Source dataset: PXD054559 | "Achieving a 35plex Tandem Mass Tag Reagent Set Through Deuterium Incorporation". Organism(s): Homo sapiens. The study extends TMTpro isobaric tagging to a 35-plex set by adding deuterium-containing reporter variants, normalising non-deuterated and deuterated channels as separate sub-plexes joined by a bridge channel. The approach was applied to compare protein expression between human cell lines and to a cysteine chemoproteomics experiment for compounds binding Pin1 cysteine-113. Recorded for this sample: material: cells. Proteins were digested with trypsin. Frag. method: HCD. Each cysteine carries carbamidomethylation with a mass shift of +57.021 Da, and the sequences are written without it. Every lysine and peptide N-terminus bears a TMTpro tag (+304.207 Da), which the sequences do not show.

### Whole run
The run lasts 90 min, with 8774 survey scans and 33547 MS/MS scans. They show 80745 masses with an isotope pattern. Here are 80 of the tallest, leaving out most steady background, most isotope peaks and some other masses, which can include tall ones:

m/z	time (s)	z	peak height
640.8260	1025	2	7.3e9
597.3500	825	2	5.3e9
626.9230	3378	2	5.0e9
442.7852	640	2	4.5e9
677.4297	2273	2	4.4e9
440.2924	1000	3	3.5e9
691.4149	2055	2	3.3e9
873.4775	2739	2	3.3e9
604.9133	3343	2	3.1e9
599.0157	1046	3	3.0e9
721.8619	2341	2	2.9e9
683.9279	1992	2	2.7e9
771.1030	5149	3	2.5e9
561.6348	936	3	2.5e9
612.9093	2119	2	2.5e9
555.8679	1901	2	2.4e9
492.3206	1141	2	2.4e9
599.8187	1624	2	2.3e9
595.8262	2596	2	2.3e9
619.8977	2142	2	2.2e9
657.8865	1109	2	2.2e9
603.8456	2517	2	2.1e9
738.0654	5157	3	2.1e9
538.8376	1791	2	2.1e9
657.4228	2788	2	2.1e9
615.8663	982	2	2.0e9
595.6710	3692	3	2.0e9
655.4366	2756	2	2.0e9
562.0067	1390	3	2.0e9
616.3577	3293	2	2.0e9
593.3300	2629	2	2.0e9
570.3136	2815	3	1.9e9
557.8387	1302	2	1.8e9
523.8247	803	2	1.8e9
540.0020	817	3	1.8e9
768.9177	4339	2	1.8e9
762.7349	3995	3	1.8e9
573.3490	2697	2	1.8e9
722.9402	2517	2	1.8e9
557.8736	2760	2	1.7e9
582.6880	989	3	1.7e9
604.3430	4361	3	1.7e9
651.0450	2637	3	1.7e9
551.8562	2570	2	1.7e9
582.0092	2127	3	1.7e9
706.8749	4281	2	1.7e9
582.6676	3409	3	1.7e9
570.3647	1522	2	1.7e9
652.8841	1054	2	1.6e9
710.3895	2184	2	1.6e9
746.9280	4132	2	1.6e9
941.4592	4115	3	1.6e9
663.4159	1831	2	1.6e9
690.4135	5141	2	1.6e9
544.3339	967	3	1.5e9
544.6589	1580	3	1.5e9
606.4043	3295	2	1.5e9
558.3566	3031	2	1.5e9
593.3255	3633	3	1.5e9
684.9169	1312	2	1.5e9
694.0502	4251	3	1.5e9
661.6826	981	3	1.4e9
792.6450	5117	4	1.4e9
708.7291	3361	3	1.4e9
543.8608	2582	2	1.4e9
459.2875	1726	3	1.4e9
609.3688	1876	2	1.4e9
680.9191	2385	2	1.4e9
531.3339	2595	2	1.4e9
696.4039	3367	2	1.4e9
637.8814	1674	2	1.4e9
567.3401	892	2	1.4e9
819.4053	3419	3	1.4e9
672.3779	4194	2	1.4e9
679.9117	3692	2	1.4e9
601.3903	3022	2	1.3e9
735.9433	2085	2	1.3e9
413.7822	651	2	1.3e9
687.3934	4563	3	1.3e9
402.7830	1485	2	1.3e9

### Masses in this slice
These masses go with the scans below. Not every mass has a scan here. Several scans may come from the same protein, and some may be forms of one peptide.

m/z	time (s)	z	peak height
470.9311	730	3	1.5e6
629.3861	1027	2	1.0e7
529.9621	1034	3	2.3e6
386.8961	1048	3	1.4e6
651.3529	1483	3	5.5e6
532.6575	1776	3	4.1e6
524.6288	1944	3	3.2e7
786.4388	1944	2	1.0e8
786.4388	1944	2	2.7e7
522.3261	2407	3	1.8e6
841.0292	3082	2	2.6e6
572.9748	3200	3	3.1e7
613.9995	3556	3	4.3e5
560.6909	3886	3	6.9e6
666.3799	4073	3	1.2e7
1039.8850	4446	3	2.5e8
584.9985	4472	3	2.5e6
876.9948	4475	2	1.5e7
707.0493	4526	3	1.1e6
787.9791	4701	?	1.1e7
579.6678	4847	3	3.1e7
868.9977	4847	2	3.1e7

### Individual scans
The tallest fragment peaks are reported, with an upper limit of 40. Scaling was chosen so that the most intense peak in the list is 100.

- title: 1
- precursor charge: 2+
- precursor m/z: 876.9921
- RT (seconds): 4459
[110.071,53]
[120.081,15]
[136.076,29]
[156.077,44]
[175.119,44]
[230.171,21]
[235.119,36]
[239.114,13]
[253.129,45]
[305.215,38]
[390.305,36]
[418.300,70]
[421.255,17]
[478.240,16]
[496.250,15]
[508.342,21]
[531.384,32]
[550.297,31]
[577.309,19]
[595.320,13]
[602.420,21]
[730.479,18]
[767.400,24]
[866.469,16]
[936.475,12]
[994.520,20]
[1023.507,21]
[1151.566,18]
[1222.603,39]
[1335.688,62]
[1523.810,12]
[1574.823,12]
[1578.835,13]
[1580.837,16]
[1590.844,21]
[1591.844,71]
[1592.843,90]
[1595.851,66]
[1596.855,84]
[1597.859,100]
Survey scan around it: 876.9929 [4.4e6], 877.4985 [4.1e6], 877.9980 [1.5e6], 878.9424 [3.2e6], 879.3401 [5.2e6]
Fragment ions: 175.119 = y1 +R, 421.255 = y3 +VF, 550.297 = y4 +E, 936.475 = y8, 1023.507 = y9 +S, 1151.566 = y10 +Q, 1222.603 = y11 +A, 1335.688 = y12 +L, 418.300 = b1 +I, 531.384 = b2 +L, 602.420 = b3 +A, 730.479 = b4 +Q, 390.305 = a1, 120.081 = imm. F, 305.215 = cleaved tag
Leading candidate: ILAQSASVEEVFR
Assignment confidence: confident
From: Thyroid receptor-interacting protein 11 (TRIP11, Q15643)

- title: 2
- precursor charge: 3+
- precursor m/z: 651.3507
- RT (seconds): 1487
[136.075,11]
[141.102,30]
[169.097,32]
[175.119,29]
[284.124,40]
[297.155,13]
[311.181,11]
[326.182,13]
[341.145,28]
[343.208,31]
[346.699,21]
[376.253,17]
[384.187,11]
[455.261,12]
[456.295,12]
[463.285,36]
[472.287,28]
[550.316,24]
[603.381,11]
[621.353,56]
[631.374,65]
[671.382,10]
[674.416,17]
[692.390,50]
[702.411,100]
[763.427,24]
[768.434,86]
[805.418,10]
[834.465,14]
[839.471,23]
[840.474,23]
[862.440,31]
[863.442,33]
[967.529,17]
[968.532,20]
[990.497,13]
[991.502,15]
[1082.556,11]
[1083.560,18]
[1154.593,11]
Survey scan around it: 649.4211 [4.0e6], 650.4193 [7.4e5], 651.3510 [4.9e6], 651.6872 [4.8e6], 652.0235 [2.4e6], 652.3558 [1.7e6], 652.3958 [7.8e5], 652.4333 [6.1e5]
Fragment ions: 175.119 = y1 +R, 472.287 = y4 +PSI, 671.382 = y6 +AQ, 768.434 = y7 +P, 839.471 = y8 +A, 967.529 = y10 +GA, 1082.556 = y11 +D, 376.253 = b1 +A, 463.285 = b2 +S, 631.374 = b4 +PA, 702.411 = b5 +A, 455.261 = y4-17, 603.381 = a4, 674.416 = a5, 141.102 = int(PA-28), 169.097 = int(PA), 284.124 = int(PAD), 297.155 = int(PAQ), 341.145 = int(PADG), 384.187 = int(AQPS), 840.474 = y8 isotope, 968.532 = y10 isotope
Leading candidate: ASPAAPADGAAPAQPSIR
Assignment confidence: probable
From: Calmodulin-regulated spectrin-associated protein 3 (CAMSAP3, Q9P1Y5)

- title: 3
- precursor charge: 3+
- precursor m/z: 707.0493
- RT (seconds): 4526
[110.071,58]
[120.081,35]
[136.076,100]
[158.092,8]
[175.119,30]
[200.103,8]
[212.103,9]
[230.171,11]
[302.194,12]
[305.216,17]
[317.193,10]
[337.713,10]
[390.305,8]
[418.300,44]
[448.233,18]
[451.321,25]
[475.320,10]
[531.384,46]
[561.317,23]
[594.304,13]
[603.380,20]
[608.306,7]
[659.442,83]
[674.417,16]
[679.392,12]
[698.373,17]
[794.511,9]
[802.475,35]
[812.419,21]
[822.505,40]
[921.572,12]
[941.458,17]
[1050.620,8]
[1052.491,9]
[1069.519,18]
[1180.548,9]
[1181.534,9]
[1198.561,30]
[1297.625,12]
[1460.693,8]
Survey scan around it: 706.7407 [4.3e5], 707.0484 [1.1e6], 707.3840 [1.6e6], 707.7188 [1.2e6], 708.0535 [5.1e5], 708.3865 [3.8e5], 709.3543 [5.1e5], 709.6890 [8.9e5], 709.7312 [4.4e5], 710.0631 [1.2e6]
Fragment ions: 175.119 = y1 +R, 317.193 = y3 +AA, 448.233 = y4 +M, 561.317 = y5 +L, 698.373 = y6 +H, 812.419 = y7 +N, 941.458 = y8 +E, 1069.519 = y9 +Q, 1198.561 = y10 +E, 1297.625 = y11 +V, 1460.693 = y12 +Y, 418.300 = b1 +L, 531.384 = b2 +L, 659.442 = b3 +Q, 822.505 = b4 +Y, 921.572 = b5 +V, 1050.620 = b6 +E, 158.092 = y1-17, 1052.491 = y9-17, 1180.548 = y10-18, 1181.534 = y10-17, 390.305 = a1, 794.511 = a4, 110.071 = imm. H, 136.076 = imm. Y, 305.216 = cleaved tag
Leading candidate: LLQYVEQENHLMAAR
Assignment confidence: confident
From: Pre-mRNA-processing factor 39 (PRPF39, Q86UA1)

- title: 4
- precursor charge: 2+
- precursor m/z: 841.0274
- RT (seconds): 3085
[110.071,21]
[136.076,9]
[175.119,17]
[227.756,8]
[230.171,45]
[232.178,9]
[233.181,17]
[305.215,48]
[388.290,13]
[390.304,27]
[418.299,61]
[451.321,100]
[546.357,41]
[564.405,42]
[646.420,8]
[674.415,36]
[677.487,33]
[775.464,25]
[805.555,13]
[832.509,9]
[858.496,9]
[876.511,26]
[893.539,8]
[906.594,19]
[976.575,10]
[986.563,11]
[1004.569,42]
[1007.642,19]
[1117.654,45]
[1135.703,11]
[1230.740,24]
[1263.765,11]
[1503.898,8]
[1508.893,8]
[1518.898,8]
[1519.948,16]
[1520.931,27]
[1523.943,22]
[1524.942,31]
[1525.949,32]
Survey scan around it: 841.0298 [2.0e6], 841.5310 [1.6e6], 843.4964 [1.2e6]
Fragment ions: 451.321 = y1 +K, 564.405 = y2 +I, 677.487 = y3 +L, 805.555 = y4 +Q, 906.594 = y5 +T, 1007.642 = y6 +T, 1135.703 = y7 +Q, 1263.765 = y8 +Q, 418.299 = b1 +L, 546.357 = b2 +Q, 674.415 = b3 +Q, 775.464 = b4 +T, 876.511 = b5 +T, 1004.569 = b6 +Q, 1117.654 = b7 +L, 1230.740 = b8 +I, 858.496 = b5-18, 986.563 = b6-18, 390.304 = a1, 646.420 = a3, 976.575 = a6, 832.509 = parent-17^2, 305.215 = cleaved tag
Leading candidate: LQQTTQLIK
Assignment confidence: confident
From: Gamma-taxilin (TXLNG, Q9NUQ3)

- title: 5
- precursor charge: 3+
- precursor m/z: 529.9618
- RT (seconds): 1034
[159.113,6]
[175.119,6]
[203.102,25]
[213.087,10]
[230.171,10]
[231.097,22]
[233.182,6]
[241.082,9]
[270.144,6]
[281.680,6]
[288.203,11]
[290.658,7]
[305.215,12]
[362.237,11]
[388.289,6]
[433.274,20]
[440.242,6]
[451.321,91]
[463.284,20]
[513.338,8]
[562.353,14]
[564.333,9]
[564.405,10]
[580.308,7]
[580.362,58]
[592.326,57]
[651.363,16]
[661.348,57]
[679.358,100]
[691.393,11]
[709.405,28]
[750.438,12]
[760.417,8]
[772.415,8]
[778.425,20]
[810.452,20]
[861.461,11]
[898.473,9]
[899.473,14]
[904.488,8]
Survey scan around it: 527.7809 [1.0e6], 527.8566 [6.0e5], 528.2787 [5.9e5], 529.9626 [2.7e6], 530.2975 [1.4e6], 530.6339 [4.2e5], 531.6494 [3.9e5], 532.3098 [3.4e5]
Fragment ions: 451.321 = y1 +K, 580.362 = y2 +E, 709.405 = y3 +E, 810.452 = y4 +T, 362.237 = b1 +G, 463.284 = b2 +T, 592.326 = b3 +E, 679.358 = b4 +S, 778.425 = b5 +V, 562.353 = y2-18, 281.680 = y2-18^2, 691.393 = y3-18, 661.348 = b4-18, 760.417 = b5-18, 861.461 = b6-18, 564.333 = a3, 651.363 = a4, 203.102 = int(TE-28), 213.087 = int(TE-18), 231.097 = int(TE), 305.215 = cleaved tag
Leading candidate: GTESVTEEK
Assignment confidence: confident
From: Signal transducer and activator of transcription 6 (STAT6, P42226)

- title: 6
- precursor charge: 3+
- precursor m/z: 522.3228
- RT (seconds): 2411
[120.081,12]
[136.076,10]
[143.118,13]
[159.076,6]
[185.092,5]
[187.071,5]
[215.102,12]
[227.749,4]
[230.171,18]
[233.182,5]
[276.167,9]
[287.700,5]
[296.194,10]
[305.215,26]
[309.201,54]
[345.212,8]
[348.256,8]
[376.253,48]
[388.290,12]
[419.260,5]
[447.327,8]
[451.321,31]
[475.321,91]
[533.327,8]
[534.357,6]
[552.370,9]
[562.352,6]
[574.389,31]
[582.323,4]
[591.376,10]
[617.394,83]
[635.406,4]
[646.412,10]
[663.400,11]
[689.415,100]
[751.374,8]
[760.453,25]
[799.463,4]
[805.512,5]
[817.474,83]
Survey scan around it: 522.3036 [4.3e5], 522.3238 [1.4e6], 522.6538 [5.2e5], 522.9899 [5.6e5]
Fragment ions: 451.321 = y1 +K, 805.512 = y5, 574.389 = b2 +LR, 287.700 = b2^2, 760.453 = b4 +EG, 817.474 = b5 +G, 799.463 = b5-18
Leading candidate: LREGGSIPK
Assignment confidence: unlikely
From: Histone-lysine N-methyltransferase SETD5 (SETD5, Q9C0A6), if the peptide is right

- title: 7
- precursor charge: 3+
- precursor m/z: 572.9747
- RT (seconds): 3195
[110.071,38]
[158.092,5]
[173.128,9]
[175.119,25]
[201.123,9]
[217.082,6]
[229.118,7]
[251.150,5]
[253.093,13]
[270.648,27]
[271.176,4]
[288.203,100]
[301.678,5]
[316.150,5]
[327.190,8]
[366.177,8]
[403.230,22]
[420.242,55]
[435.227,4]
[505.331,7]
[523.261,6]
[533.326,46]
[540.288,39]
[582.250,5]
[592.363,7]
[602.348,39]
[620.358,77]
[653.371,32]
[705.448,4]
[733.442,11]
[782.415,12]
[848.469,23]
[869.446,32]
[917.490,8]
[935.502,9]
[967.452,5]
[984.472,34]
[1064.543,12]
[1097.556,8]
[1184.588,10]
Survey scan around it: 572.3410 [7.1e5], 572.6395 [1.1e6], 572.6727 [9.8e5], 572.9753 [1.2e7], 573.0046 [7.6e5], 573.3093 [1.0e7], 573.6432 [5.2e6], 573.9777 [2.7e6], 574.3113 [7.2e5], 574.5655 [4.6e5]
Fragment ions: 175.119 = y1 +R, 288.203 = y2 +L, 403.230 = y3 +D, 540.288 = y4 +H, 270.648 = y4^2, 653.371 = y5 +L, 327.190 = y5^2, 782.415 = y6 +E, 869.446 = y7 +S, 435.227 = y7^2, 984.472 = y8 +D, 1097.556 = y9 +L, 1184.588 = y10 +S, 420.242 = b1 +D, 533.326 = b2 +I, 620.358 = b3 +S, 733.442 = b4 +L, 848.469 = b5 +D, 935.502 = b6 +S, 1064.543 = b7 +E, 158.092 = y1-17, 271.176 = y2-17, 523.261 = y4-17, 967.452 = y8-17, 602.348 = b3-18, 917.490 = b6-18, 505.331 = a2, 592.363 = a3, 705.448 = a4, 173.128 = int(IS-28), 201.123 = int(IS), 217.082 = int(SE), 229.118 = int(LD), 251.150 = int(LH), 253.093 = int(HD), 316.150 = int(SLD), 366.177 = int(LHD), 110.071 = imm. H
Leading candidate: DISLDSELHDLR
Assignment confidence: confident
From: Thyroid receptor-interacting protein 11 (TRIP11, Q15643)

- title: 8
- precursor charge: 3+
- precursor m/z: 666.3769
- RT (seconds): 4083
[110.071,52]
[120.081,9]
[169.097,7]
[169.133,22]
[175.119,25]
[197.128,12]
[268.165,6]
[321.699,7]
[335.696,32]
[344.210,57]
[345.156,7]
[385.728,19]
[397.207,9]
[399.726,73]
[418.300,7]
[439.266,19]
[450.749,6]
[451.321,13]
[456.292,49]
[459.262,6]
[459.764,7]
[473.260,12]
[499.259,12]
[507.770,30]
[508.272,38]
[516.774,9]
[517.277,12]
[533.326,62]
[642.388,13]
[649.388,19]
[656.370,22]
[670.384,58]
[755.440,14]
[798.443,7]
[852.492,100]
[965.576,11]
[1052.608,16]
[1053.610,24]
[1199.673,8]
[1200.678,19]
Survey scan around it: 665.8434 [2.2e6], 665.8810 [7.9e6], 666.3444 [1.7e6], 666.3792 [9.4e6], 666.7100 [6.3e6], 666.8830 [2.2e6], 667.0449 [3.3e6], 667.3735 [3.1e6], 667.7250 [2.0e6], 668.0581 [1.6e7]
Fragment ions: 175.119 = y1 +R, 456.292 = y4 +PAL, 656.370 = y6 +AE, 755.440 = y7 +V, 852.492 = y8 +P, 965.576 = y9 +L, 1052.608 = y10 +S, 1199.673 = y11 +F, 418.300 = b1 +L, 533.326 = b2 +D, 670.384 = b3 +H, 335.696 = b3^2, 798.443 = b4 +Q, 399.726 = b4^2, 473.260 = b5^2 +F, 516.774 = b6^2 +S, 439.266 = y4-17, 507.770 = b6-18^2, 642.388 = a3, 169.097 = int(PA), 169.133 = int(PV-28), 197.128 = int(PV), 268.165 = int(PVA), 397.207 = int(PVAE), 110.071 = imm. H, 120.081 = imm. F
Leading candidate: LDHQFSLPVAEPALR
Assignment confidence: confident
From: Histone deacetylase 4 (HDAC4, P56524)

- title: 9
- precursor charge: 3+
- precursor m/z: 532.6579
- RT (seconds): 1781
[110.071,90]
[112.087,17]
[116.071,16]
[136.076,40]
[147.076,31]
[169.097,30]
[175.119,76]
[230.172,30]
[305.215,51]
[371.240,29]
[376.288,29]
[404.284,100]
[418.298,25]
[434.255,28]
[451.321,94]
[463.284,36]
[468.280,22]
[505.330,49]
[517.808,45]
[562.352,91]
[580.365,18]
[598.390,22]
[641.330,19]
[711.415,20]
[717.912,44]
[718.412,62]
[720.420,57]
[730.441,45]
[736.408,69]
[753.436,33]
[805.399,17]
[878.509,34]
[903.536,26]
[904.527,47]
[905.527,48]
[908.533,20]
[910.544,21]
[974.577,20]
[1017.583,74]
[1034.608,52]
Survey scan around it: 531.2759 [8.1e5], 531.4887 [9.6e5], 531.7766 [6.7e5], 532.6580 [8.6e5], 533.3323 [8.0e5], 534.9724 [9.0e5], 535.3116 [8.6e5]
Fragment ions: 175.119 = y1 +R, 371.240 = y3 +PV, 753.436 = y6 +PER, 1034.608 = y9 +PAL, 517.808 = y9^2, 463.284 = b2 +GT, 562.352 = b3 +V, 730.441 = b5 +PA, 736.408 = y6-17, 1017.583 = y9-17, 112.087 = imm. R-17, 305.215 = cleaved tag
Leading candidate: GTVPALPERPVR
Assignment confidence: confident
From: Calmodulin-regulated spectrin-associated protein 3 (CAMSAP3, Q9P1Y5)

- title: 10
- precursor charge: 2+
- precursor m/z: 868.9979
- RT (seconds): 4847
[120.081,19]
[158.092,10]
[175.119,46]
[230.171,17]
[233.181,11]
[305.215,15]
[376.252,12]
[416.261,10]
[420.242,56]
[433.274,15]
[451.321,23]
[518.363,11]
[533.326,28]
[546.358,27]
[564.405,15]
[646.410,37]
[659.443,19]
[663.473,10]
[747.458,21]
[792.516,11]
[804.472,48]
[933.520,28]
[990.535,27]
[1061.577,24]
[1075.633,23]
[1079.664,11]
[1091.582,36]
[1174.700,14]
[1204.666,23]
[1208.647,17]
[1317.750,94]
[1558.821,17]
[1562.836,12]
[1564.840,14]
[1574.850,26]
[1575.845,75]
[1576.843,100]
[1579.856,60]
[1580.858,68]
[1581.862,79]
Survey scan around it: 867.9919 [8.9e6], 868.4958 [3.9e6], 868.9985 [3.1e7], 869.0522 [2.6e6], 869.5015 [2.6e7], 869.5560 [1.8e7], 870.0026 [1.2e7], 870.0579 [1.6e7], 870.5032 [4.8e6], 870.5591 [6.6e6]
Fragment ions: 175.119 = y1 +R, 416.261 = y3 +QL, 990.535 = y8, 1091.582 = y9 +T, 1204.666 = y10 +L, 1317.750 = y11 +L, 420.242 = b1 +D, 533.326 = b2 +L, 646.410 = b3 +L, 747.458 = b4 +T, 804.472 = b5 +G, 933.520 = b6 +E, 1061.577 = b7 +Q, 1208.647 = b8 +F, 158.092 = y1-17, 120.081 = imm. F, 305.215 = cleaved tag
Leading candidate: DLLTGEQFIQLR
Assignment confidence: confident
From: Pre-mRNA-processing factor 39 (PRPF39, Q86UA1)

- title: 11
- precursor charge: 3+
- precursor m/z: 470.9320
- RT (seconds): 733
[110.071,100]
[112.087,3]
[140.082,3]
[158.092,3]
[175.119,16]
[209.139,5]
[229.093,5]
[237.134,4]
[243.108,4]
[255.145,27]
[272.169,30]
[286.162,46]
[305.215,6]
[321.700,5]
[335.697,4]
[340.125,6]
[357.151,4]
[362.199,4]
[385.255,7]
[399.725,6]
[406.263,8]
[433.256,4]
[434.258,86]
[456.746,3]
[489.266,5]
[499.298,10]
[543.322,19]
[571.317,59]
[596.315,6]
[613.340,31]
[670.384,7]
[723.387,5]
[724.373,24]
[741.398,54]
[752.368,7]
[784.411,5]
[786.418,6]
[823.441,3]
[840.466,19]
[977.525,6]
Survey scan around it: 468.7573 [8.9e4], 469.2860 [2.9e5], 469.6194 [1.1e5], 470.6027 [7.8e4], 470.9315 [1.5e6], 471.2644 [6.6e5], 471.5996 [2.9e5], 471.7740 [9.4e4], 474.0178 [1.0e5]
Fragment ions: 175.119 = y1 +R, 272.169 = y2 +P, 385.255 = y3 +L, 499.298 = y4 +N, 613.340 = y5 +N, 741.398 = y6 +Q, 840.466 = y7 +V, 977.525 = y8 +H, 489.266 = y8^2, 434.258 = b1 +E, 571.317 = b2 +H, 286.162 = b2^2, 670.384 = b3 +V, 335.697 = b3^2, 399.725 = b4^2 +Q, 456.746 = b5^2 +N, 158.092 = y1-17, 255.145 = y2-17, 596.315 = y5-17, 724.373 = y6-17, 823.441 = y7-17, 406.263 = a1, 543.322 = a2, 209.139 = int(HV-28), 229.093 = int(NN), 237.134 = int(HV), 243.108 = int(QN), 357.151 = int(QNN), 110.071 = imm. H, 112.087 = imm. R-17, 305.215 = cleaved tag
Leading candidate: EHVQNNLPR
Assignment confidence: confident
From: Pre-mRNA-processing factor 39 (PRPF39, Q86UA1)

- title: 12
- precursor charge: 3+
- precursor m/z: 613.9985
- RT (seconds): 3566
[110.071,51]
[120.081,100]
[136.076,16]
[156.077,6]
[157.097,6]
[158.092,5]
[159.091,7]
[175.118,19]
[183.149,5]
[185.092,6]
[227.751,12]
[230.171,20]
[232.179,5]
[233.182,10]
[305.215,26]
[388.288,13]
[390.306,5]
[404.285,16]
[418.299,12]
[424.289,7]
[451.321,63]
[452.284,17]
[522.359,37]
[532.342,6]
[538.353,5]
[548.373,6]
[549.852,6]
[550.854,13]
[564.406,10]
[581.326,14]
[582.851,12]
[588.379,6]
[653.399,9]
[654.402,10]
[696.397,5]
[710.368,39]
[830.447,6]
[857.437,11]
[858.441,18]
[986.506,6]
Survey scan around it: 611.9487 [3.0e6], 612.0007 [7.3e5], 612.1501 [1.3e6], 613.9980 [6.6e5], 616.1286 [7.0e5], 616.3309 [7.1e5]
Fragment ions: 451.321 = y1 +K, 522.359 = y2 +A, 653.399 = y3 +M, 452.284 = b1 +F, 581.326 = b2 +E, 710.368 = b3 +E, 857.437 = b4 +F, 424.289 = a1, 120.081 = imm. F, 305.215 = cleaved tag
Leading candidate: FEEFQTTMAK
Assignment confidence: confident
From: Gamma-taxilin (TXLNG, Q9NUQ3)

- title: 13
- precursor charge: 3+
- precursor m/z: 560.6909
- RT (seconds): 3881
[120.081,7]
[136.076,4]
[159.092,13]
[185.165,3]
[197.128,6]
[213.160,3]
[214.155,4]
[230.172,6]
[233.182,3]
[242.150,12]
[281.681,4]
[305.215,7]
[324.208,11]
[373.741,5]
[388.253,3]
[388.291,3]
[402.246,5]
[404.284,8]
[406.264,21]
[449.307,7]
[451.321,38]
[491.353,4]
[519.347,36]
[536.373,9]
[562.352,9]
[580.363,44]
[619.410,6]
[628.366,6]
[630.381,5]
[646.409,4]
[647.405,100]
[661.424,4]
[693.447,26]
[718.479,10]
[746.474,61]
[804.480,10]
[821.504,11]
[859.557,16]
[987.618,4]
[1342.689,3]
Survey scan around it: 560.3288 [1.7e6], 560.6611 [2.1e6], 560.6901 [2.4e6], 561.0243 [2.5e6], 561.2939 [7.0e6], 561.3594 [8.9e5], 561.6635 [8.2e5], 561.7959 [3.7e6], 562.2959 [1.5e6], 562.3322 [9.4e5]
Fragment ions: 451.321 = y1 +K, 580.363 = y2 +E, 693.447 = y3 +I, 821.504 = y4 +Q, 406.264 = b1 +T, 519.347 = b2 +I, 647.405 = b3 +Q, 746.474 = b4 +V, 859.557 = b5 +L, 987.618 = b6 +Q, 562.352 = y2-18, 281.681 = y2-18^2, 804.480 = y4-17, 630.381 = b3-17, 491.353 = a2, 619.410 = a3, 718.479 = a4, 185.165 = int(VL-28), 213.160 = int(VL), 214.155 = int(IQ-28), 242.150 = int(IQ), 305.215 = cleaved tag
Leading candidate: TIQVLQIEK
Assignment confidence: confident
From: Thyroid receptor-interacting protein 11 (TRIP11, Q15643)

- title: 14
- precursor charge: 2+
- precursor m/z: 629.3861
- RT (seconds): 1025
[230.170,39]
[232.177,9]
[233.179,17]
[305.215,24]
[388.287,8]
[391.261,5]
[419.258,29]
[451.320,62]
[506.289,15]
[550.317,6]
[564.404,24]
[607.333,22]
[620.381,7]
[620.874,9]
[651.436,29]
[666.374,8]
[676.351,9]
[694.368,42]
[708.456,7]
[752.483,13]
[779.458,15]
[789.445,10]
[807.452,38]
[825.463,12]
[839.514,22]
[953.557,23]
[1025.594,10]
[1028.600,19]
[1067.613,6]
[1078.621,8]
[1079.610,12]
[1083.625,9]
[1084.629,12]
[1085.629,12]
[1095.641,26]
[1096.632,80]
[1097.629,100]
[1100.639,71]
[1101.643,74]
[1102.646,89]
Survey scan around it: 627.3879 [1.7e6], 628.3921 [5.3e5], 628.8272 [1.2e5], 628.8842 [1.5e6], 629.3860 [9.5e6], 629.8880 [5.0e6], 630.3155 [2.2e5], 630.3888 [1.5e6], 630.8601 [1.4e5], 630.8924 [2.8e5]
Fragment ions: 451.320 = y1 +K, 564.404 = y2 +L, 651.436 = y3 +S, 708.456 = y4 +G, 550.317 = b3 +GST, 607.333 = b4 +G, 694.368 = b5 +S, 807.452 = b6 +L, 676.351 = b5-18, 789.445 = b6-18, 666.374 = a5, 779.458 = a6, 620.381 = parent-18^2, 620.874 = parent-17^2, 305.215 = cleaved tag
Leading candidate: GSTGSLK
Assignment confidence: confident
From: Calmodulin-regulated spectrin-associated protein 3 (CAMSAP3, Q9P1Y5)

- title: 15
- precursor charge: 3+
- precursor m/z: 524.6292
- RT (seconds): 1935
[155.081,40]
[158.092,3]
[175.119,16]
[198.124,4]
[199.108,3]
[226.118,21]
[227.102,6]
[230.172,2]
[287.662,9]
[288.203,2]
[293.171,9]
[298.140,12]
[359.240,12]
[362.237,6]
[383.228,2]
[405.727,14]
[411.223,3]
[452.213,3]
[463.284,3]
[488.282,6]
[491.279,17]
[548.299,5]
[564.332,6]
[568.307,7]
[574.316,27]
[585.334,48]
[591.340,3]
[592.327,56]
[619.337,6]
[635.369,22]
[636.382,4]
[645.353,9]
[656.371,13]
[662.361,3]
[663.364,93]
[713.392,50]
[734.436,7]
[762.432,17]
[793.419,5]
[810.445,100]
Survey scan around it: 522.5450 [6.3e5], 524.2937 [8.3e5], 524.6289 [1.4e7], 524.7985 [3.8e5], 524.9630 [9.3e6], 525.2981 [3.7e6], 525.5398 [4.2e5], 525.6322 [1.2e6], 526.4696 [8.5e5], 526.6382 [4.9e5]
Fragment ions: 175.119 = y1 +R, 288.203 = y2 +L, 359.240 = y3 +A, 488.282 = y4 +E, 585.334 = y5 +P, 293.171 = y5^2, 656.371 = y6 +A, 713.392 = y7 +G, 810.445 = y8 +P, 405.727 = y8^2, 362.237 = b1 +G, 491.279 = b2 +E, 592.327 = b3 +T, 663.364 = b4 +A, 762.432 = b5 +V, 158.092 = y1-17, 568.307 = y5-17, 793.419 = y8-17, 574.316 = b3-18, 645.353 = b4-18, 463.284 = a2, 564.332 = a3, 635.369 = a4, 734.436 = a5, 155.081 = int(PG), 199.108 = int(PE-28), 226.118 = int(PGA), 227.102 = int(PE), 298.140 = int(APE), 411.223 = int(PEAL), 452.213 = int(PGAPE)
Leading candidate: GETAVPGAPEALR
Assignment confidence: confident
From: Glycerol-3-phosphate phosphatase (PGP, A6NDG6)

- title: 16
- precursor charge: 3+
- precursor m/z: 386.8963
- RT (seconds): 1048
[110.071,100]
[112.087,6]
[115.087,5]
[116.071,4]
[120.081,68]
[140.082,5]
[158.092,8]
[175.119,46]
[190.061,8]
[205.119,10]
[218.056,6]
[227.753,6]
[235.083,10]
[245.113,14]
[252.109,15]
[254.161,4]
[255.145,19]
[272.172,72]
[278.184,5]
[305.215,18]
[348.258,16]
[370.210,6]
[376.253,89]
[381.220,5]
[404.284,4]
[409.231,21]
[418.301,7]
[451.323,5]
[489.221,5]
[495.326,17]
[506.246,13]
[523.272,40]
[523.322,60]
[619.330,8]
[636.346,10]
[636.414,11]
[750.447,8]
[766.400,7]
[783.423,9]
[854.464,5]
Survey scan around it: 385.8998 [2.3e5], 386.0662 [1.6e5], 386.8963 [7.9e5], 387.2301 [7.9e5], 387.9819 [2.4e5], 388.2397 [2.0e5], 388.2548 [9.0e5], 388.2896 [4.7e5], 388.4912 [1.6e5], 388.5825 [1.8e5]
Fragment ions: 175.119 = y1 +R, 272.172 = y2 +P, 409.231 = y3 +H, 205.119 = y3^2, 523.272 = y4 +N, 783.423 = y6 +FL, 376.253 = b1 +A, 523.322 = b2 +F, 750.447 = b4 +LN, 158.092 = y1-17, 254.161 = y2-18, 255.145 = y2-17, 506.246 = y4-17, 619.330 = y5-17, 766.400 = y6-17, 348.258 = a1, 495.326 = a2, 381.220 = parent-17^3, 252.109 = int(NH), 110.071 = imm. H, 112.087 = imm. R-17, 120.081 = imm. F, 305.215 = cleaved tag
Leading candidate: AFLNHPR
Assignment confidence: confident
From: Testis-specific Y-encoded-like protein 2 (TSPYL2, Q9H2G4)

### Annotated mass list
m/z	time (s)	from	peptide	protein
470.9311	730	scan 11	EHVQNNLPR	PRPF39
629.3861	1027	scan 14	GSTGSLK	CAMSAP3
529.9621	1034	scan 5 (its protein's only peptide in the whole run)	GTESVTEEK	STAT6 (rests on one peptide)
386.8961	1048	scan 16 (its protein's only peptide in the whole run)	AFLNHPR	TSPYL2 (rests on one peptide)
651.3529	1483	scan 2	ASPAAPADGAAPAQPSIR	CAMSAP3
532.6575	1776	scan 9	GTVPALPERPVR	CAMSAP3
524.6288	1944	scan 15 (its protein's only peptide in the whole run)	GETAVPGAPEALR	PGP (rests on one peptide)
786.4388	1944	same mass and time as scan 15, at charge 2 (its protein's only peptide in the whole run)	GETAVPGAPEALR	PGP (rests on one peptide)
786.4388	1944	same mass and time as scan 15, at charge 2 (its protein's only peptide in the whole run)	GETAVPGAPEALR	PGP (rests on one peptide)
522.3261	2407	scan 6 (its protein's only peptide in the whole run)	LREGGSIPK (only a guess)	SETD5, if the peptide is right (rests on one peptide)
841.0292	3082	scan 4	LQQTTQLIK	TXLNG
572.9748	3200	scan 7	DISLDSELHDLR	TRIP11
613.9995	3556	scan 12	FEEFQTTMAK	TXLNG
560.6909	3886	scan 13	TIQVLQIEK	TRIP11
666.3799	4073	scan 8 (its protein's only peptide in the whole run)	LDHQFSLPVAEPALR	HDAC4 (rests on one peptide)
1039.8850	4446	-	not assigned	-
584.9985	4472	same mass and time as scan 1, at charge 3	ILAQSASVEEVFR	TRIP11
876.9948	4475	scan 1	ILAQSASVEEVFR	TRIP11
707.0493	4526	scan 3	LLQYVEQENHLMAAR	PRPF39
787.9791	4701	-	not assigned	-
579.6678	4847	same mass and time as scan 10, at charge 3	DLLTGEQFIQLR	PRPF39
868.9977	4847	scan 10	DLLTGEQFIQLR	PRPF39

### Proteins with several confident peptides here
- Scans 1, 7 and 13: 3 peptides of Thyroid receptor-interacting protein 11 (TRIP11, Q15643). These scans cover residues 293-301, 377-389 and 462-473 of its 1979 residues.
- Scans 2, 9 and 14: 3 peptides of Calmodulin-regulated spectrin-associated protein 3 (CAMSAP3, Q9P1Y5). These scans cover residues 112-123, 192-209 and 372-378 of its 1249 residues.
- Scans 3, 10 and 11: 3 peptides of Pre-mRNA-processing factor 39 (PRPF39, Q86UA1). These scans cover residues 101-115 and 249-269 of its 669 residues.
- Scans 4 and 12: 2 peptides of Gamma-taxilin (TXLNG, Q9NUQ3). These scans cover residues 308-316 and 361-370 of its 528 residues.